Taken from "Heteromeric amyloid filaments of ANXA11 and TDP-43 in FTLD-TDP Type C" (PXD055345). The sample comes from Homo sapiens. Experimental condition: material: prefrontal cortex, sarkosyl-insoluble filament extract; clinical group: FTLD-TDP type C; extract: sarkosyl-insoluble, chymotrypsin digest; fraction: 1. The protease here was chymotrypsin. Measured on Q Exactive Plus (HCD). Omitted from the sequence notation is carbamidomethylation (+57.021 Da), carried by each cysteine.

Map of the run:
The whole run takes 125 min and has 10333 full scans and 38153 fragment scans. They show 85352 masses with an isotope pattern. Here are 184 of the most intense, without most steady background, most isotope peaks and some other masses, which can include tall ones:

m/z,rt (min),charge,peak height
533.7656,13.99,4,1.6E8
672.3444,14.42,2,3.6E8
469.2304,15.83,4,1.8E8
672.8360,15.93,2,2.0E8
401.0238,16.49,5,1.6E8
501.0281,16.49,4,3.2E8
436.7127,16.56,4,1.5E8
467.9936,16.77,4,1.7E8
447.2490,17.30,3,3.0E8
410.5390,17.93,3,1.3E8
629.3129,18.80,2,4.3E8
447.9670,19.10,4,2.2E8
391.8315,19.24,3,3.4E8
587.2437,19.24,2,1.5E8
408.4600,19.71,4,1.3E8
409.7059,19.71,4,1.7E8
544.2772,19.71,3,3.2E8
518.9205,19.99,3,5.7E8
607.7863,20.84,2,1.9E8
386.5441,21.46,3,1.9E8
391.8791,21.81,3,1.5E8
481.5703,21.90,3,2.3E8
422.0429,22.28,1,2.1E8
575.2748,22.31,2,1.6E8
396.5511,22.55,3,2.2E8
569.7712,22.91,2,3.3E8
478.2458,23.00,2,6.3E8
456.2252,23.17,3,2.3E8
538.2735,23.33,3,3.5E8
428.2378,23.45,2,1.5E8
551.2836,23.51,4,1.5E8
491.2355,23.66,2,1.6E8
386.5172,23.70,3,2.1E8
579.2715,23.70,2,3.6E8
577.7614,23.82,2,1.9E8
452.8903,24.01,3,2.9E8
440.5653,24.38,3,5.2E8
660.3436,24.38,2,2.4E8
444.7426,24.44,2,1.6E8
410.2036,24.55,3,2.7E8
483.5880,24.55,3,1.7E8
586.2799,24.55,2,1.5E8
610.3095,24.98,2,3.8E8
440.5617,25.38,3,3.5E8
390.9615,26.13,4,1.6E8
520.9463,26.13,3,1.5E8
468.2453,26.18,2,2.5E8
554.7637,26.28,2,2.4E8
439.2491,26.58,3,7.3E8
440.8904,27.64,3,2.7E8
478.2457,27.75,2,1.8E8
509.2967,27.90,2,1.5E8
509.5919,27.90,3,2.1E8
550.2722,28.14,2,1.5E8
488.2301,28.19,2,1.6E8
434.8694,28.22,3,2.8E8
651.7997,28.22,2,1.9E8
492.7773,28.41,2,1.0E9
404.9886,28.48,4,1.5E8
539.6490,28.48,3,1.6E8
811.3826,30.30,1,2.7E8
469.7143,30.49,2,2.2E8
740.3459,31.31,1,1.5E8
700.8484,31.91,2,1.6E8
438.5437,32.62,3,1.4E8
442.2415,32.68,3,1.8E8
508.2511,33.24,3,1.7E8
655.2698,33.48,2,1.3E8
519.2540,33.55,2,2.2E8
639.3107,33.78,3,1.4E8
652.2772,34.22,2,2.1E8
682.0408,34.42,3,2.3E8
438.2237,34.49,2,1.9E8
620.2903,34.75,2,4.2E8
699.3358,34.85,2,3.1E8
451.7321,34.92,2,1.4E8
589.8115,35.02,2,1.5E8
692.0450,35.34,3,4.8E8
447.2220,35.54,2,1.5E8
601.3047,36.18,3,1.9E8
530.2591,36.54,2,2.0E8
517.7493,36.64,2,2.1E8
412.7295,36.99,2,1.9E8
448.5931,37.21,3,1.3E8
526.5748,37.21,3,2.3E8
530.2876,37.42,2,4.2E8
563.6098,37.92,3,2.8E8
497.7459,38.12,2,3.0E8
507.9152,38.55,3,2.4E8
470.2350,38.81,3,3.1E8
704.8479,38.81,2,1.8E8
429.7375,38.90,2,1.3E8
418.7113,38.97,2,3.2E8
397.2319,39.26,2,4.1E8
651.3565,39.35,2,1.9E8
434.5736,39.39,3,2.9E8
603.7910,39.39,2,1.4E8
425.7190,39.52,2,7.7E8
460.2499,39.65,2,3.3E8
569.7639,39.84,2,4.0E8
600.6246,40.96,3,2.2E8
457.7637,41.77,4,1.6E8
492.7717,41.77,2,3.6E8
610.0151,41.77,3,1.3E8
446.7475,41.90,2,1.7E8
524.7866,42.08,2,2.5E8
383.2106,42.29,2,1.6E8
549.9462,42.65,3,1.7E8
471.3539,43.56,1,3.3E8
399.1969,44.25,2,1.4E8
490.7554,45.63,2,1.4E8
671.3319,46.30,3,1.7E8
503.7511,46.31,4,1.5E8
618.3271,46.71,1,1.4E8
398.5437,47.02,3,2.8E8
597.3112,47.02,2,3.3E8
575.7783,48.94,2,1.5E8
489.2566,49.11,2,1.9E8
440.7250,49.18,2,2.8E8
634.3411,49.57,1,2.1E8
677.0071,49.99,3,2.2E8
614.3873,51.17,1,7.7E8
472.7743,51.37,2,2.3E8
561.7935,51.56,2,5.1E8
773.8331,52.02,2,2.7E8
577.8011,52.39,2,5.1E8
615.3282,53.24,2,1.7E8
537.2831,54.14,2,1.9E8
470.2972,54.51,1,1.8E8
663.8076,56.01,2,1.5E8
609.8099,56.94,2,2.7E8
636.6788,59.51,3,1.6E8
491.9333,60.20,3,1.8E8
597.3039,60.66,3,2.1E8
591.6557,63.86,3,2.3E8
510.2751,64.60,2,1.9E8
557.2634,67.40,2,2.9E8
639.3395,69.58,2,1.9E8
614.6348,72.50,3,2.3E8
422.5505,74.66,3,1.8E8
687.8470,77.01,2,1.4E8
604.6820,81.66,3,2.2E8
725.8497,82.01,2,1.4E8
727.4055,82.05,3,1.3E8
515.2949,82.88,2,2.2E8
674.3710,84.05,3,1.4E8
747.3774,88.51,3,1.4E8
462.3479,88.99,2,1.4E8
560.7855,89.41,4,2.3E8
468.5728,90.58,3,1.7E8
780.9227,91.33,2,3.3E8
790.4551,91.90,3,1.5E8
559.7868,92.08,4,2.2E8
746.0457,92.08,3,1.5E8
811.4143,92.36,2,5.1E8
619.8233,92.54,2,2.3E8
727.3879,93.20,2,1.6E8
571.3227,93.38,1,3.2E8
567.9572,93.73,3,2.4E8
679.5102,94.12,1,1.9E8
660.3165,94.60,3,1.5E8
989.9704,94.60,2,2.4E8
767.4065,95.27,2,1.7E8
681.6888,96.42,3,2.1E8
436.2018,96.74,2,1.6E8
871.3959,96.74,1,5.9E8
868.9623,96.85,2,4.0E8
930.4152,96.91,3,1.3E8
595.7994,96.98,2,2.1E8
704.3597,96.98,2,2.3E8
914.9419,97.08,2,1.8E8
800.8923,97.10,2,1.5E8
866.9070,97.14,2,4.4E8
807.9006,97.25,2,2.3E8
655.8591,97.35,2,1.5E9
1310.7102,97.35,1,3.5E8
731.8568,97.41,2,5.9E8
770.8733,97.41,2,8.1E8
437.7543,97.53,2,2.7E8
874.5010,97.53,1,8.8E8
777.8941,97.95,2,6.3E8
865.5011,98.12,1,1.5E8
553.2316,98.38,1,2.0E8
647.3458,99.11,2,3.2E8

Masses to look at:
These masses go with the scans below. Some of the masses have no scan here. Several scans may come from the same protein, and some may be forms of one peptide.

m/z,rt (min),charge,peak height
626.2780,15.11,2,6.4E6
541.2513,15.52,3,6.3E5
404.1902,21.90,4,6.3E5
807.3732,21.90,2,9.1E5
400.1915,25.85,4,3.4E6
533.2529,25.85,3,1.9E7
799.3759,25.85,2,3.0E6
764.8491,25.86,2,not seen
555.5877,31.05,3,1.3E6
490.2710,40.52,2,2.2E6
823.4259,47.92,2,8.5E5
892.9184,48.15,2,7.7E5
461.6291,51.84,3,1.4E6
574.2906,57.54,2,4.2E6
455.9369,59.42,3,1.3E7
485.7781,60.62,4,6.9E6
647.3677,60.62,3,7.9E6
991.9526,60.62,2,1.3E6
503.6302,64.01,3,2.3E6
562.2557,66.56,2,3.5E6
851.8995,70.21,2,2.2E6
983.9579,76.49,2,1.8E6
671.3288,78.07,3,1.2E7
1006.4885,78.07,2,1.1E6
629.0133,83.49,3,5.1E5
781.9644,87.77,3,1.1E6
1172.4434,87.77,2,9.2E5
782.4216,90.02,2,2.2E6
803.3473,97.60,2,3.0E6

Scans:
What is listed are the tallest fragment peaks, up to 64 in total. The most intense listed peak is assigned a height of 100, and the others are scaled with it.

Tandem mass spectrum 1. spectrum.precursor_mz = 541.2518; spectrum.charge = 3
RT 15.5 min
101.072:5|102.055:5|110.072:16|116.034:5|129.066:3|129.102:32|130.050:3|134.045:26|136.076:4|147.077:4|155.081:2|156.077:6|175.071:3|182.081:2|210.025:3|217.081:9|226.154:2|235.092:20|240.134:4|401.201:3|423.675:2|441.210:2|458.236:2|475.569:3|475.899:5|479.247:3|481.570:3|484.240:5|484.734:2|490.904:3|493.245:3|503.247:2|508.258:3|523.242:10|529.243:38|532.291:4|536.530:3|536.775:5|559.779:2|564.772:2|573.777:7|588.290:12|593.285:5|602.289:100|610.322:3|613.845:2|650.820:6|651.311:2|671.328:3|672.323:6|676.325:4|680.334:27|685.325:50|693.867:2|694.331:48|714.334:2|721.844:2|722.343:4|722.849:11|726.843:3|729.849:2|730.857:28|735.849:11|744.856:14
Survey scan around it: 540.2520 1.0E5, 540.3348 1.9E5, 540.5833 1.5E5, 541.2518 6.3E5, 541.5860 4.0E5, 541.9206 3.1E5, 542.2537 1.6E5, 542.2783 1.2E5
Assignments: no ion series assigned
Proposed peptide: not identified

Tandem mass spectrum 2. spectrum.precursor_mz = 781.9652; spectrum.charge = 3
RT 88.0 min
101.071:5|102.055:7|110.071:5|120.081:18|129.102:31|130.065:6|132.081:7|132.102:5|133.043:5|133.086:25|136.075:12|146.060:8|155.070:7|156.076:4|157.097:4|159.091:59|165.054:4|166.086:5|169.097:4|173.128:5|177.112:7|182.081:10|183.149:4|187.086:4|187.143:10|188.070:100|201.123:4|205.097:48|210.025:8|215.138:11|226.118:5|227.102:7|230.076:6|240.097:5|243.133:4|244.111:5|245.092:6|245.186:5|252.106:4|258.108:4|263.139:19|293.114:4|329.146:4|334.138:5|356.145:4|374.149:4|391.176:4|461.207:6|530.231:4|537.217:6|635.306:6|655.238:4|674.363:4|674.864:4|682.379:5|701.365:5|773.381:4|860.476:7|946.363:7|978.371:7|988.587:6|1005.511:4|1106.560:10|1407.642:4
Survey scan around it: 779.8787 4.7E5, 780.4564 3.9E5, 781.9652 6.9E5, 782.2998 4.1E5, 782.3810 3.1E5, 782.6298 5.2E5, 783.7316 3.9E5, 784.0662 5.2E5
Assignments:
205.10	y1
391.18	y2
230.08	b2
978.37	b8
655.24	b11^2+
187.09	y1-H2O
946.36	y8-H2O
329.15	internal AEQ
334.14	internal FEG
101.07	Imm-Q
102.06	Imm-E
120.08	Imm-F
133.04	Imm-C(cam)
159.09	Imm-W
Proposed peptide: DNDNDKFEGNCAEQDGSGWW
Conf.: 90%
Source protein: Fibrinogen gamma chain (FGG, P02679)

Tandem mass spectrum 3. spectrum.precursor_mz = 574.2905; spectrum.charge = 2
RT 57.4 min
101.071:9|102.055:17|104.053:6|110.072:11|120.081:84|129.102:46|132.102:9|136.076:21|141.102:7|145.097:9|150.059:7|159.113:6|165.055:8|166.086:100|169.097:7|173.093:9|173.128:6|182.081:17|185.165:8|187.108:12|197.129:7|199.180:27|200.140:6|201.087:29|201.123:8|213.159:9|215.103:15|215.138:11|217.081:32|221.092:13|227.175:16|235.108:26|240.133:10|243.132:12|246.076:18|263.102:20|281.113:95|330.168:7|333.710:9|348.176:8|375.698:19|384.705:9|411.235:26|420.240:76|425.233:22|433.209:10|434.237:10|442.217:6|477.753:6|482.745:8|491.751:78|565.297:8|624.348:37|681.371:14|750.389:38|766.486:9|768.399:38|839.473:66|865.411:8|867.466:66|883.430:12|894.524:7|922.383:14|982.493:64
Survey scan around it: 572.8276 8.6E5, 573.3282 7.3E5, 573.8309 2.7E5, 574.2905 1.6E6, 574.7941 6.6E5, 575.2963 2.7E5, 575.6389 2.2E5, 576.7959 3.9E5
Assignments:
166.09	y1
281.11	y2
240.13	b2
624.35	b5
681.37	b6
768.40	b7
384.71	b7^2+
867.47	b8
434.24	b8^2+
982.49	b9
491.75	b9^2+
263.10	y2-H2O
750.39	b7-H2O
375.70	b7-H2O^2+
425.23	b8-H2O^2+
482.75	b9-H2O^2+
839.47	a8
159.11	internal SV-CO
169.10	internal SV-H2O
187.11	internal SV
215.10	internal VD
101.07	Imm-Q
120.08	Imm-F
Proposed peptide: [Gln->pyro-Glu]-QKRLDGSVDF
Conf.: 99%
Source protein: Fibrinogen gamma chain (FGG, P02679)

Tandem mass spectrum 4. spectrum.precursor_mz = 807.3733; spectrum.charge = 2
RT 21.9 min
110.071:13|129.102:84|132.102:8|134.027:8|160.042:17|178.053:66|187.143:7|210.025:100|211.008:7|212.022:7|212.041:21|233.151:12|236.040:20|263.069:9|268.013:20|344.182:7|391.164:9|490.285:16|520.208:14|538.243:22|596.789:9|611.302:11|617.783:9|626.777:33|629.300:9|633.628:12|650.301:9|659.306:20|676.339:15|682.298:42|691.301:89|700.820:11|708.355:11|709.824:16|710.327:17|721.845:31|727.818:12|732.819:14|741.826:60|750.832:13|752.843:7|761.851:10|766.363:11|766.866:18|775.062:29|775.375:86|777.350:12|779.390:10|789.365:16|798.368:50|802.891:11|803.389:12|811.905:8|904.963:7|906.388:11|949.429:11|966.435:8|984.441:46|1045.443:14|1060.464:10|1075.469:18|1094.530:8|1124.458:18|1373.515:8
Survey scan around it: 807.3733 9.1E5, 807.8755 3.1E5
Assignments:
132.10	y1
233.15	y2
490.29	y4
708.36	y6
966.44	y8
1094.53	y9
676.34	y11^2+
263.07	b2
391.16	b3
520.21	b4
777.35	b6
906.39	b7
1124.46	b9
626.78	b10^2+
691.30	b11^2+
741.83	b12^2+
344.18	y3-H2O
949.43	y8-NH3
1060.46	b9-CH4SO
617.78	b10-H2O^2+
682.30	b11-H2O^2+
732.82	b12-H2O^2+
775.38	prec-CH4SO^2+
798.37	prec-H2O^2+
Proposed peptide: M[Oxidation]DKEKEESMKETL
Conf.: 99%
Source protein: Dehydrogenase/reductase SDR family member 4 (DHRS4, Q9BTZ2) (or a close relative)

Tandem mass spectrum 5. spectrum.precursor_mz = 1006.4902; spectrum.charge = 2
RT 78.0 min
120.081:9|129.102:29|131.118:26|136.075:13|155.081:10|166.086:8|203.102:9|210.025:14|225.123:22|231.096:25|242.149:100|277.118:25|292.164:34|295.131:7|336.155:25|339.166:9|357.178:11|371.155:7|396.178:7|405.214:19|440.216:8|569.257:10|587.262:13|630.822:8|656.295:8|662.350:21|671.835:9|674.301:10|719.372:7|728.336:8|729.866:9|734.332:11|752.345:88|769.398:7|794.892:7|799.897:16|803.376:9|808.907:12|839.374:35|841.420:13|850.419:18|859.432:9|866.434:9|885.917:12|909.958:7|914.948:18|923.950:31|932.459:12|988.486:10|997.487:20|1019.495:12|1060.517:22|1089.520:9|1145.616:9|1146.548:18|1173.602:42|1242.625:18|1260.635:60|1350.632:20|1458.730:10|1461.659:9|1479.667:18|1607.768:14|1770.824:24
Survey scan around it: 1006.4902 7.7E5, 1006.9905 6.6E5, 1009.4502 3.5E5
Assignments:
166.09	y1
295.13	y2
396.18	y3
752.35	y7
839.37	y8
1089.52	y10
1146.55	y11
1350.63	y13
1479.67	y14
1607.77	y15
1770.82	y16
885.92	y16^2+
242.15	b2
405.21	b3
662.35	b5
719.37	b6
866.43	b7
1060.52	b9
1173.60	b10
1260.64	b11
630.82	b11^2+
1458.73	b13
729.87	b13^2+
808.91	b15^2+
859.43	b16^2+
923.95	b17^2+
277.12	y2-H2O
734.33	y7-H2O
1461.66	y14-H2O
225.12	b2-NH3
1242.63	b11-H2O
799.90	b15-H2O^2+
850.42	b16-H2O^2+
914.95	b17-H2O^2+
1145.62	a10
997.49	prec-H2O^2+
203.10	internal TT
231.10	internal TE
292.16	internal YK
357.18	internal PTGT
587.26	internal PTGTTE
120.08	Imm-F
136.08	Imm-Y
Proposed peptide: IQYKEGFGHLSPTGTTEF
Conf.: 99%
Source protein: Fibrinogen gamma chain (FGG, P02679)

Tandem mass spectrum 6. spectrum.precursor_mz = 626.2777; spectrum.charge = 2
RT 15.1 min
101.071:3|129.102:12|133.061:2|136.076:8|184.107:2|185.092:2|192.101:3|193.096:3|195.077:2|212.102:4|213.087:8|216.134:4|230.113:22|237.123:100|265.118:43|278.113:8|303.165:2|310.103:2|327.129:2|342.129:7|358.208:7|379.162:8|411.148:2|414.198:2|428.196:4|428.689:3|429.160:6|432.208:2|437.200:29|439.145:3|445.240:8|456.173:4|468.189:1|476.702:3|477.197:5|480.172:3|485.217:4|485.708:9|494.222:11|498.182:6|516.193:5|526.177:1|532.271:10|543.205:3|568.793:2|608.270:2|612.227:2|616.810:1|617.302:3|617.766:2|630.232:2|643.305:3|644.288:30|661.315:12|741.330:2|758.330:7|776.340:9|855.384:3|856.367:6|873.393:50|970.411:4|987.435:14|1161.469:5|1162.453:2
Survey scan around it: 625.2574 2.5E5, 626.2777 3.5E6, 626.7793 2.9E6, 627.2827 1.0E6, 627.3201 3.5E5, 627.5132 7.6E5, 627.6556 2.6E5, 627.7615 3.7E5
Assignments:
133.06	y1
230.11	y2
358.21	y3
445.24	y4
532.27	y5
661.32	y6
776.34	y7
873.39	y8
437.20	y8^2+
987.44	y9
494.22	y9^2+
265.12	b2
379.16	b3
212.10	y2-H2O
213.09	y2-NH3
643.31	y6-H2O
644.29	y6-NH3
758.33	y7-H2O
855.38	y8-H2O
856.37	y8-NH3
428.20	y8-H2O^2+
428.69	y8-NH3^2+
970.41	y9-NH3
485.22	y9-H2O^2+
485.71	y9-NH3^2+
237.12	a2
617.77	prec-NH3^2+
216.13	internal SK
278.11	internal YN
303.17	internal SSK
327.13	internal NPD
342.13	internal PDE
429.16	internal PDES
432.21	internal ESSK
456.17	internal NPDE
516.19	internal PDESS
136.08	Imm-Y
Proposed peptide: TYNPDESSKPN
Conf.: 99%
Source protein: Fibrinogen gamma chain (FGG, P02679)

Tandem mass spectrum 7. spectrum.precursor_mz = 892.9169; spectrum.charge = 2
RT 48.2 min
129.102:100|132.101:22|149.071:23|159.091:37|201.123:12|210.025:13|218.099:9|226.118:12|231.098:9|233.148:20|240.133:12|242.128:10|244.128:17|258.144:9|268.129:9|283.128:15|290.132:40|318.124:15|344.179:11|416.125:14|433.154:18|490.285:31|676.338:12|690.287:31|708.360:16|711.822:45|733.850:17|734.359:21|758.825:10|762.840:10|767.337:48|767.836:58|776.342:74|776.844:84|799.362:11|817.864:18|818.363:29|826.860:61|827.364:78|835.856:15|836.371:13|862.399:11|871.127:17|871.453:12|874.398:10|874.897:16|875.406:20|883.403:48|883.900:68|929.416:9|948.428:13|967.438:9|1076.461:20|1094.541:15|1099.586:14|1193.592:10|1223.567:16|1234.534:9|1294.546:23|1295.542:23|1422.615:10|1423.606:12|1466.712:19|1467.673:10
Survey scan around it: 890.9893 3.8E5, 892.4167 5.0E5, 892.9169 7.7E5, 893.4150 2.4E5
Assignments:
132.10	y1
233.15	y2
490.29	y4
708.36	y6
1094.54	y9
1223.57	y10
676.34	y11^2+
1466.71	y12
733.85	y12^2+
799.36	y13^2+
318.12	b2
433.15	b3
690.29	b5
1076.46	b8
1294.55	b10
1422.62	b11
711.82	b11^2+
776.34	b12^2+
826.86	b13^2+
344.18	y3-H2O
948.43	y8-H2O
929.42	b7-H2O
767.34	b12-H2O^2+
767.84	b12-NH3^2+
817.86	b13-H2O^2+
818.36	b13-NH3^2+
290.13	a2
883.40	prec-H2O^2+
883.90	prec-NH3^2+
231.10	internal ET
240.13	internal KE-H2O
244.13	internal DK
258.14	internal KE
159.09	Imm-W
776.84	b12^2+ isotope
827.36	b13^2+ isotope
1295.54	b10 isotope
Proposed peptide: WMDKEKEESMKETL isolated at M+1
Conf.: 99%
Source protein: Dehydrogenase/reductase SDR family member 4 (DHRS4, Q9BTZ2) (or a close relative)

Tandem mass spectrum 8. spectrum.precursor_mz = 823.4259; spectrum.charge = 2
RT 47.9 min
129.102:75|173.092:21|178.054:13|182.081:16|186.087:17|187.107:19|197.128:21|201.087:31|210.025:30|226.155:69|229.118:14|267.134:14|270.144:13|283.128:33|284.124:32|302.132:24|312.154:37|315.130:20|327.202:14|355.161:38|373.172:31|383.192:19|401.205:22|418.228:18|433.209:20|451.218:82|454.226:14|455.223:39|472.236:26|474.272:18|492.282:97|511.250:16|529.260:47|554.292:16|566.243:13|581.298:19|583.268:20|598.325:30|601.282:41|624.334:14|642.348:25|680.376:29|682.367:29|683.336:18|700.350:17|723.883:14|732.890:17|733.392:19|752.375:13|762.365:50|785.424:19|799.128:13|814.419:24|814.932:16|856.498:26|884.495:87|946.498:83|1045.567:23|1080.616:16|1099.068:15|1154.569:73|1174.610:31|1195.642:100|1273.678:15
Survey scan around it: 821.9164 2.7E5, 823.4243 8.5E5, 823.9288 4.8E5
Assignments:
267.13	y2
492.28	y4
946.50	y8
1045.57	y9
1174.61	y10
1273.68	y11
201.09	b2
302.13	b3
373.17	b4
472.24	b5
601.28	b6
700.35	b7
1154.57	b11
474.27	y4-H2O
284.12	b3-H2O
355.16	b4-H2O
454.23	b5-H2O
583.27	b6-H2O
173.09	a2
814.42	prec-H2O^2+
327.20	internal PKT
401.21	internal ETAV
455.22	internal PNKD
680.38	internal PNKDPK
Proposed peptide: AETAVEVPNKDPKTF
Conf.: 99%
Source protein: E3 ubiquitin-protein ligase listerin (LTN1, O94822)

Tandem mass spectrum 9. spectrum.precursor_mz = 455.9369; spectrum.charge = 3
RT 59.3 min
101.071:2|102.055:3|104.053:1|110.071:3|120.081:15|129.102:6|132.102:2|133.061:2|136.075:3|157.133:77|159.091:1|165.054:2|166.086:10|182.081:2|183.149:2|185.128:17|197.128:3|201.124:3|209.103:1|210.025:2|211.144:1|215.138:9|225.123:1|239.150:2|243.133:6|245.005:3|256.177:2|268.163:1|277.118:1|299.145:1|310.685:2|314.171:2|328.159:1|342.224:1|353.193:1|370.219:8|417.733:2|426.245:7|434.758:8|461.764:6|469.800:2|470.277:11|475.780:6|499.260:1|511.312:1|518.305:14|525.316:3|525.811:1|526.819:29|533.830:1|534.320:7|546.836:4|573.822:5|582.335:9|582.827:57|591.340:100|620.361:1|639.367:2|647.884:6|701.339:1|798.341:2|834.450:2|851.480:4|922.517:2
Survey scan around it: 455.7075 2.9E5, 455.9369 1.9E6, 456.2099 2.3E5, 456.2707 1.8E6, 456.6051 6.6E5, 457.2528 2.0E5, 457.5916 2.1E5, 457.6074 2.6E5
Assignments:
133.06	y1
434.76	y7^2+
470.28	y8^2+
526.82	y9^2+
591.34	y10^2+
647.88	y11^2+
185.13	b2
314.17	b3
370.22	y3-H2O
851.48	y7-NH3
426.25	y7-NH3^2+
922.52	y8-NH3
461.76	y8-NH3^2+
518.31	y9-NH3^2+
582.34	y10-H2O^2+
582.83	y10-NH3^2+
639.37	y11-NH3^2+
157.13	a2
215.14	internal IE-CO
225.12	internal IE-H2O
243.13	internal IE
256.18	internal RV
102.06	Imm-E
Proposed peptide: AIELAPRNIRVN
Conf.: 99%
Source protein: Dehydrogenase/reductase SDR family member 4 (DHRS4, Q9BTZ2) (or a close relative)

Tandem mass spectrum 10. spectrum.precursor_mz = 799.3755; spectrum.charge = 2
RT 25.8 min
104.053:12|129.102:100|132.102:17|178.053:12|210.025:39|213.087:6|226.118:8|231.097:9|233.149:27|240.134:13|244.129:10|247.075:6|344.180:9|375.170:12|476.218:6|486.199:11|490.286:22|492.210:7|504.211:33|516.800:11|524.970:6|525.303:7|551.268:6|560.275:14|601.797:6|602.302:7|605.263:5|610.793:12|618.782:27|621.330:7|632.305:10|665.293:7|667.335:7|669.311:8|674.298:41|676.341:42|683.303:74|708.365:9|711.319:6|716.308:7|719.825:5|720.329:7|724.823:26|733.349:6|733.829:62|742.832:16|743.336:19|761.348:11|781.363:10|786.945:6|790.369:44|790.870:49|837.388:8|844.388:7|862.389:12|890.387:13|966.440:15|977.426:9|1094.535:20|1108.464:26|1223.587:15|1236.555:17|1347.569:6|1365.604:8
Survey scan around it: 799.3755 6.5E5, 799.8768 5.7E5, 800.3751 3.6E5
Against scan 4, the neutral mass is about 16.00 Da lighter. The peaks in common include that scan's y1, y2, y4, y6, y8, y9 and y11^2+. Shifted by that mass: that scan's b2 to 247.08, b3 to 375.17, b4 to 504.21, b6 to 761.35, b7 to 890.39.
Assignments:
132.10	y1
233.15	y2
490.29	y4
621.33	y5
708.37	y6
966.44	y8
1094.54	y9
1223.59	y10
676.34	y11^2+
247.08	b2
375.17	b3
504.21	b4
632.31	b5
761.35	b6
890.39	b7
977.43	b8
1108.46	b9
1236.56	b10
618.78	b10^2+
1365.60	b11
683.30	b11^2+
733.83	b12^2+
344.18	y3-H2O
667.34	y11-H2O^2+
486.20	b4-H2O
743.34	b6-H2O
674.30	b11-H2O^2+
724.82	b12-H2O^2+
476.22	a4
733.35	a6
790.37	prec-H2O^2+
790.87	prec-NH3^2+
213.09	internal ET-H2O
231.10	internal ET
244.13	internal DK
104.05	Imm-M
Proposed peptide: MDKEKEESMKETL
Conf.: 99%
Source protein: Dehydrogenase/reductase SDR family member 4 (DHRS4, Q9BTZ2) (or a close relative)

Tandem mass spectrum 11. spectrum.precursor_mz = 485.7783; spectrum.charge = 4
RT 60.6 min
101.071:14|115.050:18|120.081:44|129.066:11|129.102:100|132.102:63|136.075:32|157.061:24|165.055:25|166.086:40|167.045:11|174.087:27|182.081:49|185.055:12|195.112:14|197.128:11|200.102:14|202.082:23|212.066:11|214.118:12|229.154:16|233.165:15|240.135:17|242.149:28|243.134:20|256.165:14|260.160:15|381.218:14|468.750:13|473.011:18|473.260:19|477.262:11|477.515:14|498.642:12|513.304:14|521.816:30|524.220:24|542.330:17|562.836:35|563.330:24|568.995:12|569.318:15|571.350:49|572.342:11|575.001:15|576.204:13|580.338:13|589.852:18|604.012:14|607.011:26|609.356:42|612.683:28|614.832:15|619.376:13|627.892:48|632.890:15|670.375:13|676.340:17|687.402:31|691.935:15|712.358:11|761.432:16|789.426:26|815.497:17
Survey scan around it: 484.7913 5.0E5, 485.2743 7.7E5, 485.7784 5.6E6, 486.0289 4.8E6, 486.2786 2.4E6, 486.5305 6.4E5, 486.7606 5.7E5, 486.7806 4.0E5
Assignments:
132.10	y1
260.16	y2
687.40	y6
815.50	y7
521.82	y9^2+
571.35	y10^2+
627.89	y11^2+
691.94	y12^2+
542.33	y14^3+
580.34	y15^3+
609.36	y16^3+
202.08	b2
242.15	y2-H2O
243.13	y2-NH3
670.38	y6-NH3
513.30	y9-NH3^2+
562.84	y10-NH3^2+
619.38	y11-NH3^2+
185.06	b2-NH3
174.09	a2
101.07	Imm-Q
Proposed peptide: NSNNQKIVNLKEKVAQL
Conf.: 99%
Source protein: Fibrinogen gamma chain (FGG, P02679)

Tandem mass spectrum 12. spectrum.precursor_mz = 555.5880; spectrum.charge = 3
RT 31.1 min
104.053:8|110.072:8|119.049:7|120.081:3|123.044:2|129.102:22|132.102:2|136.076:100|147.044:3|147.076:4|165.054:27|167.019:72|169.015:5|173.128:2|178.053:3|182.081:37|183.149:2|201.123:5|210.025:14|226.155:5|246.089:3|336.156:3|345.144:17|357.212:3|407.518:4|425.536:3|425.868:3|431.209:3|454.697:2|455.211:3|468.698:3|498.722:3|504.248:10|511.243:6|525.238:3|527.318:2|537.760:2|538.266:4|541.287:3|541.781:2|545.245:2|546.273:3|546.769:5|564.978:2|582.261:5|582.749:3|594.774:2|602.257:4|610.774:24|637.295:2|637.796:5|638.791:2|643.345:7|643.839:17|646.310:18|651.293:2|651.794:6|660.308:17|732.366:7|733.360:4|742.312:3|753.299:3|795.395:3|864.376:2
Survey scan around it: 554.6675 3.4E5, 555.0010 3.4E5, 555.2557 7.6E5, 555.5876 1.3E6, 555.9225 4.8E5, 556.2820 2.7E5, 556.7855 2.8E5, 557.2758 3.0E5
Assignments:
182.08	y1
345.14	y2
246.09	b2
742.31	b6
468.70	b8^2+
525.24	b9^2+
582.26	b10^2+
610.77	b11^2+
660.31	b12^2+
602.26	b11-NH3^2+
651.79	b12-NH3^2+
104.05	Imm-M
110.07	Imm-H
136.08	Imm-Y
Proposed peptide: MNKCHAGHLNGVYY isolated at M+1
Conf.: 98%
Source protein: Fibrinogen gamma chain (FGG, P02679)

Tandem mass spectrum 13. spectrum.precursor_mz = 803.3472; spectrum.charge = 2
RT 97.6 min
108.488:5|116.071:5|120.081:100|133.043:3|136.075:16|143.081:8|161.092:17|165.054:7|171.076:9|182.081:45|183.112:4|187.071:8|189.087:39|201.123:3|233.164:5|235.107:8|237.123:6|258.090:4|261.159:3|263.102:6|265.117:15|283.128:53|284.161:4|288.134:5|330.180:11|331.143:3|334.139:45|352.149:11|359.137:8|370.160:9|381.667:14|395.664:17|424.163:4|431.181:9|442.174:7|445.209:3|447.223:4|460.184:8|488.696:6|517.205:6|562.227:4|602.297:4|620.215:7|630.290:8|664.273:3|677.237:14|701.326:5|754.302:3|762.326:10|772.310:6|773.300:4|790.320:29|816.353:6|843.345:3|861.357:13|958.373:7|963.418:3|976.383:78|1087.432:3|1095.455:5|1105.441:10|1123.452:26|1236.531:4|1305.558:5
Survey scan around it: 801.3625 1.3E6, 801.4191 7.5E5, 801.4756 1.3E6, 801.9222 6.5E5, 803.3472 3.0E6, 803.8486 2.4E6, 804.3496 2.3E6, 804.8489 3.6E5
Assignments:
182.08	y1
283.13	y2
370.16	y3
258.09	b2
359.14	b3
460.18	b4
620.22	b5
677.24	b6
790.32	b7
861.36	b8
976.38	b9
1123.45	b10
1236.53	b11
265.12	y2-H2O
352.15	y3-H2O
442.17	b4-H2O
772.31	b7-H2O
843.35	b8-H2O
958.37	b9-H2O
1105.44	b10-H2O
1305.56	b12-H2O
133.04	a1
331.14	a3
762.33	a7
1095.46	a10
161.09	internal ST-CO
171.08	internal ST-H2O
183.11	internal LS-H2O
187.07	internal AD
189.09	internal ST
201.12	internal LS
233.16	internal FL-CO
235.11	internal DF-CO
261.16	internal FL
263.10	internal DF
334.14	internal ADF
447.22	internal IADF
517.21	internal PTTCG
630.29	internal PTTCGI
120.08	Imm-F
136.08	Imm-Y
Proposed peptide: CPTTCGIADFLSTY
Conf.: 98%
Source protein: Fibrinogen gamma chain (FGG, P02679)

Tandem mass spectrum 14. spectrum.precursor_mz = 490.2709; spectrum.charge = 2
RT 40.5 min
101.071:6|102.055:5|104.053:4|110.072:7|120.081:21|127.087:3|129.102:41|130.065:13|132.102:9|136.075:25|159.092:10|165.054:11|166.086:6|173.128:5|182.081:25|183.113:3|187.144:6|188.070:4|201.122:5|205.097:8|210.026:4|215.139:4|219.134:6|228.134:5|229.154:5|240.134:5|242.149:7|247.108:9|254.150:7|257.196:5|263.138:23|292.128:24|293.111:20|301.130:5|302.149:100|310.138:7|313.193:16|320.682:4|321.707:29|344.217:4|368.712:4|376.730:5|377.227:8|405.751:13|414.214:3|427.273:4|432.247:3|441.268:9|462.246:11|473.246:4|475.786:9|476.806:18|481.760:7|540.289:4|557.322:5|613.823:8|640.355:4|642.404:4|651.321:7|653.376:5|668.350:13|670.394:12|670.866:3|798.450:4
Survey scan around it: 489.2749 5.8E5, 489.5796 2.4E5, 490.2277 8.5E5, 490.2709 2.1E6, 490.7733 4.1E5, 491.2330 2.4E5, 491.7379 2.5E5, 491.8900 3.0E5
Assignments:
182.08	y1
310.14	y2
257.20	b2
557.32	b4
670.39	b5
798.45	b6
292.13	y2-H2O
293.11	y2-NH3
540.29	b4-NH3
653.38	b5-NH3
642.40	a5
481.76	prec-NH3^2+
101.07	Imm-Q
136.08	Imm-Y
159.09	Imm-W
Proposed peptide: KKNWIQY
Conf.: 99%
Source protein: Fibrinogen gamma chain (FGG, P02679)

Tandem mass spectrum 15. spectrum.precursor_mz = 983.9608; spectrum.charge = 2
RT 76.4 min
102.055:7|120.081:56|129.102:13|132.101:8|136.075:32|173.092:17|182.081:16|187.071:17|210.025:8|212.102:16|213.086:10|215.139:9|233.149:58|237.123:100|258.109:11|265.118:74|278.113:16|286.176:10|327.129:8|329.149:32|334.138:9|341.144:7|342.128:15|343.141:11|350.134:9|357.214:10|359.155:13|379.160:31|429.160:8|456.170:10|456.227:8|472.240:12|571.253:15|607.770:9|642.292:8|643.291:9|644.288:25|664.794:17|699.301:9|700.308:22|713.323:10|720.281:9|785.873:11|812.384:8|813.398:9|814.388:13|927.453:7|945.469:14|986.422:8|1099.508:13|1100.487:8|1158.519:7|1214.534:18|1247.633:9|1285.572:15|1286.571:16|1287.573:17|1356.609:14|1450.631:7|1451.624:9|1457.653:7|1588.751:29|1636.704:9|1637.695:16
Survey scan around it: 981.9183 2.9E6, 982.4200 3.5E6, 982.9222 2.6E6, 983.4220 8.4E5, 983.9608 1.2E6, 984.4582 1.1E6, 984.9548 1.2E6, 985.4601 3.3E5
Relative to scan 6, this peptide measures about 715.37 Da heavier. The peaks in common include that scan's b2 and b3. Shifted by that mass: that scan's y2 to 945.47 (y9 here), y5 to 1247.63 (y12 here), y8 to 1588.75 (y15 here).
Assignments:
132.10	y1
233.15	y2
945.47	y9
1247.63	y12
1588.75	y15
265.12	b2
379.16	b3
720.28	b6
215.14	y2-H2O
286.18	y3-H2O
357.21	y4-H2O
472.24	y5-H2O
927.45	y9-H2O
785.87	y15-H2O^2+
237.12	a2
173.09	internal AT
187.07	internal DA
212.10	internal NP
213.09	internal PD
258.11	internal DAA
278.11	internal YN
327.13	internal NPD
342.13	internal PDE
343.14	internal PNM
359.16	internal DAAT
429.16	internal PDES
456.17	internal NPDE
456.23	internal PNMI
571.25	internal PNMID
642.29	internal PNMIDA
644.29	internal PDESSK
102.06	Imm-E
136.08	Imm-Y
Proposed peptide: TYNPDESSKPNMIDAATL
Conf.: 90%
Source protein: Fibrinogen gamma chain (FGG, P02679)

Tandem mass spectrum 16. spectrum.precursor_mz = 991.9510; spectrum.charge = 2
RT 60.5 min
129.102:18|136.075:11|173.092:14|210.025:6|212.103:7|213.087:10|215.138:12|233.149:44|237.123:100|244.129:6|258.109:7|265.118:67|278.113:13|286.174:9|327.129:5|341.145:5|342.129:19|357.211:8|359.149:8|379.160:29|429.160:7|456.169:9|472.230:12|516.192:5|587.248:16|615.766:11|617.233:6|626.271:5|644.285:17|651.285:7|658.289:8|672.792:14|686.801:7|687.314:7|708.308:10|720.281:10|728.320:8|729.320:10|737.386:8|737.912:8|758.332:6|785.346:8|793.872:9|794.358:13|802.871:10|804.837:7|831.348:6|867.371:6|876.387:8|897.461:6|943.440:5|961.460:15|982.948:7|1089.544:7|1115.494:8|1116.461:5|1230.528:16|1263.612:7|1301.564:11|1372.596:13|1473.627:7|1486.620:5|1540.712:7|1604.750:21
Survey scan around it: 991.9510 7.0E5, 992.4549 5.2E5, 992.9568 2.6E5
Compared with scan 15, the neutral mass is about 15.98 Da heavier. Recurring here: scan 15's b2, b3, b6 and y2. Moved by the same mass: scan 15's y9 to 961.46, y12 to 1263.61, y15 to 1604.75.
Assignments:
233.15	y2
961.46	y9
1089.54	y10
1263.61	y12
1604.75	y15
802.87	y15^2+
265.12	b2
379.16	b3
720.28	b6
804.84	b14^2+
215.14	y2-H2O
286.17	y3-H2O
357.21	y4-H2O
897.46	y9-CH4SO
943.44	y9-H2O
793.87	y15-H2O^2+
794.36	y15-NH3^2+
831.35	b15-H2O^2+
867.37	b16-NH3^2+
237.12	a2
982.95	prec-H2O^2+
173.09	internal AT
212.10	internal NP
213.09	internal PD
244.13	internal AAT
258.11	internal DAA
278.11	internal YN
327.13	internal NPD
342.13	internal PDE
429.16	internal PDES
456.17	internal NPDE
516.19	internal PDESS
587.25	internal PNM[Oxidation]ID
644.29	internal PDESSK
136.08	Imm-Y
Proposed peptide: TYNPDESSKPNM[Oxidation]IDAATL
Conf.: 90%
Source protein: Fibrinogen gamma chain (FGG, P02679)

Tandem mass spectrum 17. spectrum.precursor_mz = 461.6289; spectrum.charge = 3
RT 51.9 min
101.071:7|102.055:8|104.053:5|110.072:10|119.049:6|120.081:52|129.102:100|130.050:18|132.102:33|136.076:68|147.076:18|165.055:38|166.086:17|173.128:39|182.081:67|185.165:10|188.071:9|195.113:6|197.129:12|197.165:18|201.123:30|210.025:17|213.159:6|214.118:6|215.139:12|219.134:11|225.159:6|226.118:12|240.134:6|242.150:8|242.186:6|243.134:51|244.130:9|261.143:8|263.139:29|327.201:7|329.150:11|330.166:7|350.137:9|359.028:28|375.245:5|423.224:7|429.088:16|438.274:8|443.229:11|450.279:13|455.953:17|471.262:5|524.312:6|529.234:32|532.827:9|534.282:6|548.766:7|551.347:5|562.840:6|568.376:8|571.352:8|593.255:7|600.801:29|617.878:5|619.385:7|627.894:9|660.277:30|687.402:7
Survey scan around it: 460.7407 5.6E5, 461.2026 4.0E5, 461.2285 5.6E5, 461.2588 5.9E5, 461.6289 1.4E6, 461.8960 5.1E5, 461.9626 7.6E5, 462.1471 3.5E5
Relative to scan 11, the neutral mass is about 557.22 Da lighter. The peaks in common include scan 11's y1, y6, y10^2+ and y11^2+.
Assignments:
132.10	y1
687.40	y6
571.35	y10^2+
627.89	y11^2+
242.19	b2
568.38	b5
242.15	y2-H2O
243.13	y2-NH3
562.84	y10-NH3^2+
619.39	y11-NH3^2+
225.16	b2-NH3
438.27	b4-NH3
551.35	b5-NH3
617.88	b11-NH3^2+
455.95	prec-NH3^3+
101.07	Imm-Q
102.06	Imm-E
Proposed peptide: KIVNLKEKVAQL
Conf.: 90%
Source protein: Fibrinogen gamma chain (FGG, P02679)

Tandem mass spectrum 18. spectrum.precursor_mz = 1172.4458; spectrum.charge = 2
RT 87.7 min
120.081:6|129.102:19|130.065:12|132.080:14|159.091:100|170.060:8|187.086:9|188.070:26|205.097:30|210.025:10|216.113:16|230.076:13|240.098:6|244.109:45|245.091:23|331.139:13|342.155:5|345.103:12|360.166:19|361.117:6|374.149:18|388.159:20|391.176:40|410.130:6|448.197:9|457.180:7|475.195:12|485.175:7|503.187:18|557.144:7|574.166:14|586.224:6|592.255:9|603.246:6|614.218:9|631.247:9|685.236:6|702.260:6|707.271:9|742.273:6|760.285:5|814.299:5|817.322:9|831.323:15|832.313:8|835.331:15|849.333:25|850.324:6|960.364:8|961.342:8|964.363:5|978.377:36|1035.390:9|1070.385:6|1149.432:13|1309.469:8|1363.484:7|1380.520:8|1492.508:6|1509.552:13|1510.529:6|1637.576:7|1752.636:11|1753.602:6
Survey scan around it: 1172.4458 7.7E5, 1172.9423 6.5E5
Same neutral mass as scan 2, in a different charge state and at about the same time. Shared peaks include scan 2's b2, b8, y1 and y2.
Assignments:
205.10	y1
391.18	y2
448.20	y3
592.26	y5
707.27	y6
835.33	y7
964.36	y8
230.08	b2
345.10	b3
574.17	b5
702.26	b6
849.33	b7
978.38	b8
1035.39	b9
1149.43	b10
1309.47	b11
1380.52	b12
1509.55	b13
1752.64	b15
1070.39	b19^2+
187.09	y1-H2O
817.32	y7-H2O
557.14	b5-NH3
685.24	b6-NH3
831.32	b7-H2O
832.31	b7-NH3
960.36	b8-H2O
961.34	b8-NH3
1363.48	b12-NH3
1492.51	b13-NH3
216.11	internal GW-CO
244.11	internal GW
331.14	internal SGW
361.12	internal CAE
388.16	internal GSGW
120.08	Imm-F
159.09	Imm-W
Proposed peptide: DNDNDKFEGNCAEQDGSGWW
Conf.: 99%
Source protein: Fibrinogen gamma chain (FGG, P02679)

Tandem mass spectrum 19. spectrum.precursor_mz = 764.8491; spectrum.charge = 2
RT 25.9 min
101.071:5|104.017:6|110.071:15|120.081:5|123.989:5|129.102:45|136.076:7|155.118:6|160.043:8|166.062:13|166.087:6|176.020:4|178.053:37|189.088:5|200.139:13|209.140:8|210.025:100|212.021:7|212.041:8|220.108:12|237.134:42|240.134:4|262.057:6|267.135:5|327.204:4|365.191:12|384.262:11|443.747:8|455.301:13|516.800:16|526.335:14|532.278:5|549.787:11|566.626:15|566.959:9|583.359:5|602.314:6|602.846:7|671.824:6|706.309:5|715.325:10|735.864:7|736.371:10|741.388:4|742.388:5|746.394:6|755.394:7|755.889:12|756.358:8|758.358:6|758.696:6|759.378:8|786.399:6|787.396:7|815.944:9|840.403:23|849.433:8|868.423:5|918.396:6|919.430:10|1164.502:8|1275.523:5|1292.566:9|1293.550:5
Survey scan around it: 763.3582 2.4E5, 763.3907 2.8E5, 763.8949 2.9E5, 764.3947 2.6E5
Assignments:
166.09	y1
267.14	y2
1164.50	y10
1292.57	y11
715.33	y12^2+
237.13	b2
365.19	b3
918.40	b8
756.36	y6-H2O
1275.52	y11-NH3
706.31	y12-H2O^2+
209.14	a2
101.07	Imm-Q
110.07	Imm-H
120.08	Imm-F
136.08	Imm-Y
Proposed peptide: VHQTDSSYKESTF
Conf.: 99%
Source protein: E3 ubiquitin-protein ligase listerin (LTN1, O94822)

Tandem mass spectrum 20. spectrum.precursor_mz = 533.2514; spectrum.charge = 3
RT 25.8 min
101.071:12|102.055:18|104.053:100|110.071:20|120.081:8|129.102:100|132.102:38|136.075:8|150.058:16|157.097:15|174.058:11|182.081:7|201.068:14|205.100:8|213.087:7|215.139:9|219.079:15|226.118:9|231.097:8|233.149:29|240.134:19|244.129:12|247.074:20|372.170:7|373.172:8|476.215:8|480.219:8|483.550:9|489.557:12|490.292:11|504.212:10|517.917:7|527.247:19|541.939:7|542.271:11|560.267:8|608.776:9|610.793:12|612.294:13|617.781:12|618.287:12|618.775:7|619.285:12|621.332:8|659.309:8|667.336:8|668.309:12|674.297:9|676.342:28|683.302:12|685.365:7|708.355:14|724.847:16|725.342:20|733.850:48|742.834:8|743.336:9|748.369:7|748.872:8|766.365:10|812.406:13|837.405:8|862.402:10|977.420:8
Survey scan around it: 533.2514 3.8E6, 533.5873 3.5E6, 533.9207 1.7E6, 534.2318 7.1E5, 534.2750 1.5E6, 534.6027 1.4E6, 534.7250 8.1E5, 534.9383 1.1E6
Same neutral mass as scan 10, at another charge and at about the same time. Recurring here: that scan's b10^2+, b11^2+, y1, y2, y4, y5, y6 and y11^2+.
Assignments:
132.10	y1
233.15	y2
490.29	y4
621.33	y5
708.36	y6
837.41	y7
612.29	y10^2+
676.34	y11^2+
733.85	y12^2+
247.07	b2
504.21	b4
977.42	b8
618.78	b10^2+
683.30	b11^2+
215.14	y2-H2O
667.34	y11-H2O^2+
724.85	y12-H2O^2+
725.34	y12-NH3^2+
743.34	b6-H2O
372.17	b6-H2O^2+
674.30	b11-H2O^2+
219.08	a2
476.22	a4
527.25	prec-H2O^3+
213.09	internal ET-H2O
231.10	internal ET
244.13	internal DK
373.17	internal DKE
102.06	Imm-E
104.05	Imm-M
Proposed peptide: MDKEKEESMKETL
Conf.: 99%
Source protein: Dehydrogenase/reductase SDR family member 4 (DHRS4, Q9BTZ2) (or a close relative)

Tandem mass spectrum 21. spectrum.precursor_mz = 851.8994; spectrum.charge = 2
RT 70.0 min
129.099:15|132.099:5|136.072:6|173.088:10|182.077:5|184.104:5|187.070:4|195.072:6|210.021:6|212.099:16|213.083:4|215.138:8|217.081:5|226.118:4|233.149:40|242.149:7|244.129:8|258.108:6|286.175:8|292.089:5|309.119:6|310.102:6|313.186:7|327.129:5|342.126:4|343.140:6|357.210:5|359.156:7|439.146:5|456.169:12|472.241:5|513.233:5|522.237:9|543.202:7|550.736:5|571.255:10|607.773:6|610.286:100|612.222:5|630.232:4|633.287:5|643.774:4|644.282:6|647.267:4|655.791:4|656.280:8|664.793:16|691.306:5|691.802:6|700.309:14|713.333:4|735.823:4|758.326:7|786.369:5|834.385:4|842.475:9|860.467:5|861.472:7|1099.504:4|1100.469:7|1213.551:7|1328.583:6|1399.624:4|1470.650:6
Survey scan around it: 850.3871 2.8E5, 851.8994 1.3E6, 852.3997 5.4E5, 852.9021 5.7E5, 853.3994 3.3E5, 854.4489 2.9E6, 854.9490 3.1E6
Assignments:
233.15	y2
212.10	b2
327.13	b3
456.17	b4
543.20	b5
630.23	b6
758.33	b7
1100.47	b10
550.74	b10^2+
1213.55	b11
1328.58	b12
664.79	b12^2+
1399.62	b13
700.31	b13^2+
1470.65	b14
735.82	b14^2+
786.37	b15^2+
215.14	y2-H2O
286.18	y3-H2O
357.21	y4-H2O
472.24	y5-H2O
309.12	b3-H2O
310.10	b3-NH3
439.15	b4-NH3
612.22	b6-H2O
655.79	b12-H2O^2+
656.28	b12-NH3^2+
691.31	b13-H2O^2+
691.80	b13-NH3^2+
187.07	internal DA
217.08	internal ES
226.12	internal AAT-H2O
244.13	internal AAT
258.11	internal DAA
313.19	internal SKP
343.14	internal PNM
359.16	internal DAAT
571.26	internal PNMID
Proposed peptide: NPDESSKPNMIDAATL
Conf.: 99%
Source protein: Fibrinogen gamma chain (FGG, P02679)

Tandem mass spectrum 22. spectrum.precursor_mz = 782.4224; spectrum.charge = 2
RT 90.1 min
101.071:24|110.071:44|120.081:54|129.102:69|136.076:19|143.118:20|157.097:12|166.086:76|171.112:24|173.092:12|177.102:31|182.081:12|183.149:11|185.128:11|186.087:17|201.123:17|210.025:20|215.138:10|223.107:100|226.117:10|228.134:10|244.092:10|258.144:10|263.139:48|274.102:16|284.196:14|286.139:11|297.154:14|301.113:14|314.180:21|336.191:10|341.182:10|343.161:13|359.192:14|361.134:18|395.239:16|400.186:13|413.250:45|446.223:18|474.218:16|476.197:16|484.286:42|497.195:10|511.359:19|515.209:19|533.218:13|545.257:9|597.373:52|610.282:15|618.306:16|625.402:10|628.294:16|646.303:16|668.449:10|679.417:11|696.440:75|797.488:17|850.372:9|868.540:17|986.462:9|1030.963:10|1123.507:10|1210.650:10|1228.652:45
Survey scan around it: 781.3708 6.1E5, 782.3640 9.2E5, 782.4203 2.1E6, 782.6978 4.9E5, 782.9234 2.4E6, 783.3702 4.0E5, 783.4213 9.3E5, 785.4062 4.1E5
Assignments:
166.09	y1
223.11	y2
336.19	y3
186.09	b2
314.18	b3
413.25	b4
484.29	b5
597.37	b6
696.44	b7
797.49	b8
1228.65	b13
297.15	b3-NH3
395.24	b4-H2O
679.42	b7-NH3
1210.65	b13-H2O
668.45	a7
143.12	internal VA-CO
171.11	internal VA
173.09	internal TA
185.13	internal AL
201.12	internal VT
228.13	internal GIG
274.10	internal TDG
284.20	internal VAL
286.14	internal DGI
343.16	internal DGIG
359.19	internal VTAS
361.13	internal STDG
120.08	Imm-F
Proposed peptide: ANKVALVTASTDGIGF
Conf.: 99%
Source protein: Dehydrogenase/reductase SDR family member 4 (DHRS4, Q9BTZ2)

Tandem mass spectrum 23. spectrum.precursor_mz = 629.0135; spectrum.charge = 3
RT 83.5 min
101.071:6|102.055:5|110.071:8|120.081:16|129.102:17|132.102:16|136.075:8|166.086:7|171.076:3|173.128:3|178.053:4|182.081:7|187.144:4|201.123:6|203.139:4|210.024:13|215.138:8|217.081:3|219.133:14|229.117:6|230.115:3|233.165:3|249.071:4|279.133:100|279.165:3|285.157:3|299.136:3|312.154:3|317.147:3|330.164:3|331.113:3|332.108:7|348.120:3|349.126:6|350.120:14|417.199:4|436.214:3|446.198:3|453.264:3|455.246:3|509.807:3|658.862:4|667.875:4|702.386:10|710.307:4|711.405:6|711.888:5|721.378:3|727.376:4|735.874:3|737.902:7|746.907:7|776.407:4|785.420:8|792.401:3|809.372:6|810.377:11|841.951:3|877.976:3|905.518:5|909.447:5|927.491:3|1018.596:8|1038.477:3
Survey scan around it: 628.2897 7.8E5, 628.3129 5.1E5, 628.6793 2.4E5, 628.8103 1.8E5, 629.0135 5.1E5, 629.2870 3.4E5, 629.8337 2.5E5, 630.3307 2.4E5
Assignments:
182.08	y1
279.13	y2
285.16	b3
905.52	b8
453.26	b8^2+
1018.60	b9
509.81	b9^2+
667.88	b12^2+
746.91	b14^2+
658.86	b12-H2O^2+
702.39	b13-H2O^2+
737.90	b14-H2O^2+
173.13	internal IS-CO
201.12	internal IS
230.12	internal TQ
299.14	internal STQ-H2O
317.15	internal STQ
101.07	Imm-Q
102.06	Imm-E
110.07	Imm-H
136.08	Imm-Y
Proposed peptide: LGNEKIHLISTQSAIPY isolated at M+1
Conf.: 99%
Source protein: Fibrinogen gamma chain (FGG, P02679)

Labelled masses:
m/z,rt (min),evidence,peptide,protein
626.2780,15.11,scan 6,TYNPDESSKPN,FGG
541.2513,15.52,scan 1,unlabelled,-
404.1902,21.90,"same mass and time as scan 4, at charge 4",M[Oxidation]DKEKEESMKETL,DHRS4 (or a close relative)
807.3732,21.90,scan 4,M[Oxidation]DKEKEESMKETL,DHRS4 (or a close relative)
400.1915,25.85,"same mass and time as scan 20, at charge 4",MDKEKEESMKETL,DHRS4 (or a close relative)
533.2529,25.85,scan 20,MDKEKEESMKETL,DHRS4 (or a close relative)
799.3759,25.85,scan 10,MDKEKEESMKETL,DHRS4 (or a close relative)
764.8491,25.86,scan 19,VHQTDSSYKESTF,LTN1
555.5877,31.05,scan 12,MNKCHAGHLNGVYY isolated at M+1,FGG
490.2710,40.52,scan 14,KKNWIQY,FGG
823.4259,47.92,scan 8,AETAVEVPNKDPKTF,LTN1
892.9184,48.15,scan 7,WMDKEKEESMKETL isolated at M+1,DHRS4 (or a close relative)
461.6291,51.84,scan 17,KIVNLKEKVAQL,FGG
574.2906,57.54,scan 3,[Gln->pyro-Glu]-QKRLDGSVDF,FGG
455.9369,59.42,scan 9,AIELAPRNIRVN,DHRS4 (or a close relative)
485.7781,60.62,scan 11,NSNNQKIVNLKEKVAQL,FGG
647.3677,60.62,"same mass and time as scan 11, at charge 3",NSNNQKIVNLKEKVAQL,FGG
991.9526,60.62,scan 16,TYNPDESSKPNM[Oxidation]IDAATL,FGG
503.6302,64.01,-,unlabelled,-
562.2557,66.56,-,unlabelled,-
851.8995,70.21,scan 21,NPDESSKPNMIDAATL,FGG
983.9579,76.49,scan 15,TYNPDESSKPNMIDAATL,FGG
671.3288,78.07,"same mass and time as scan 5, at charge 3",IQYKEGFGHLSPTGTTEF,FGG
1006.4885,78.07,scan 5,IQYKEGFGHLSPTGTTEF,FGG
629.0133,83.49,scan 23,LGNEKIHLISTQSAIPY isolated at M+1,FGG
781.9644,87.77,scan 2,DNDNDKFEGNCAEQDGSGWW,FGG
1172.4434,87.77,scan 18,DNDNDKFEGNCAEQDGSGWW,FGG
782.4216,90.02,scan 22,ANKVALVTASTDGIGF,DHRS4
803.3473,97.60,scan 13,CPTTCGIADFLSTY,FGG

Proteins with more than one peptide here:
- Scans 2, 3, 5, 6, 11, 12, 13, 14, 15, 16, 17, 18, 21 and 23: 12 peptides of Fibrinogen gamma chain (FGG, P02679). These scans cover residues 45-58, 93-110, 141-157, 221-252, 254-270 and 342-375 of its 453 residues.
- Scans 4, 7, 9, 10, 20 and 22: 4 peptides of Dehydrogenase/reductase SDR family member 4 (DHRS4, Q9BTZ2). These scans cover residues 31-46, 197-208 and 224-237 of its 278 residues. 3 of the peptides could also come from a close relative.
- Scans 8 and 19: 2 peptides of E3 ubiquitin-protein ligase listerin (LTN1, O94822). These scans cover residues 883-895 and 1527-1541 of its 1766 residues.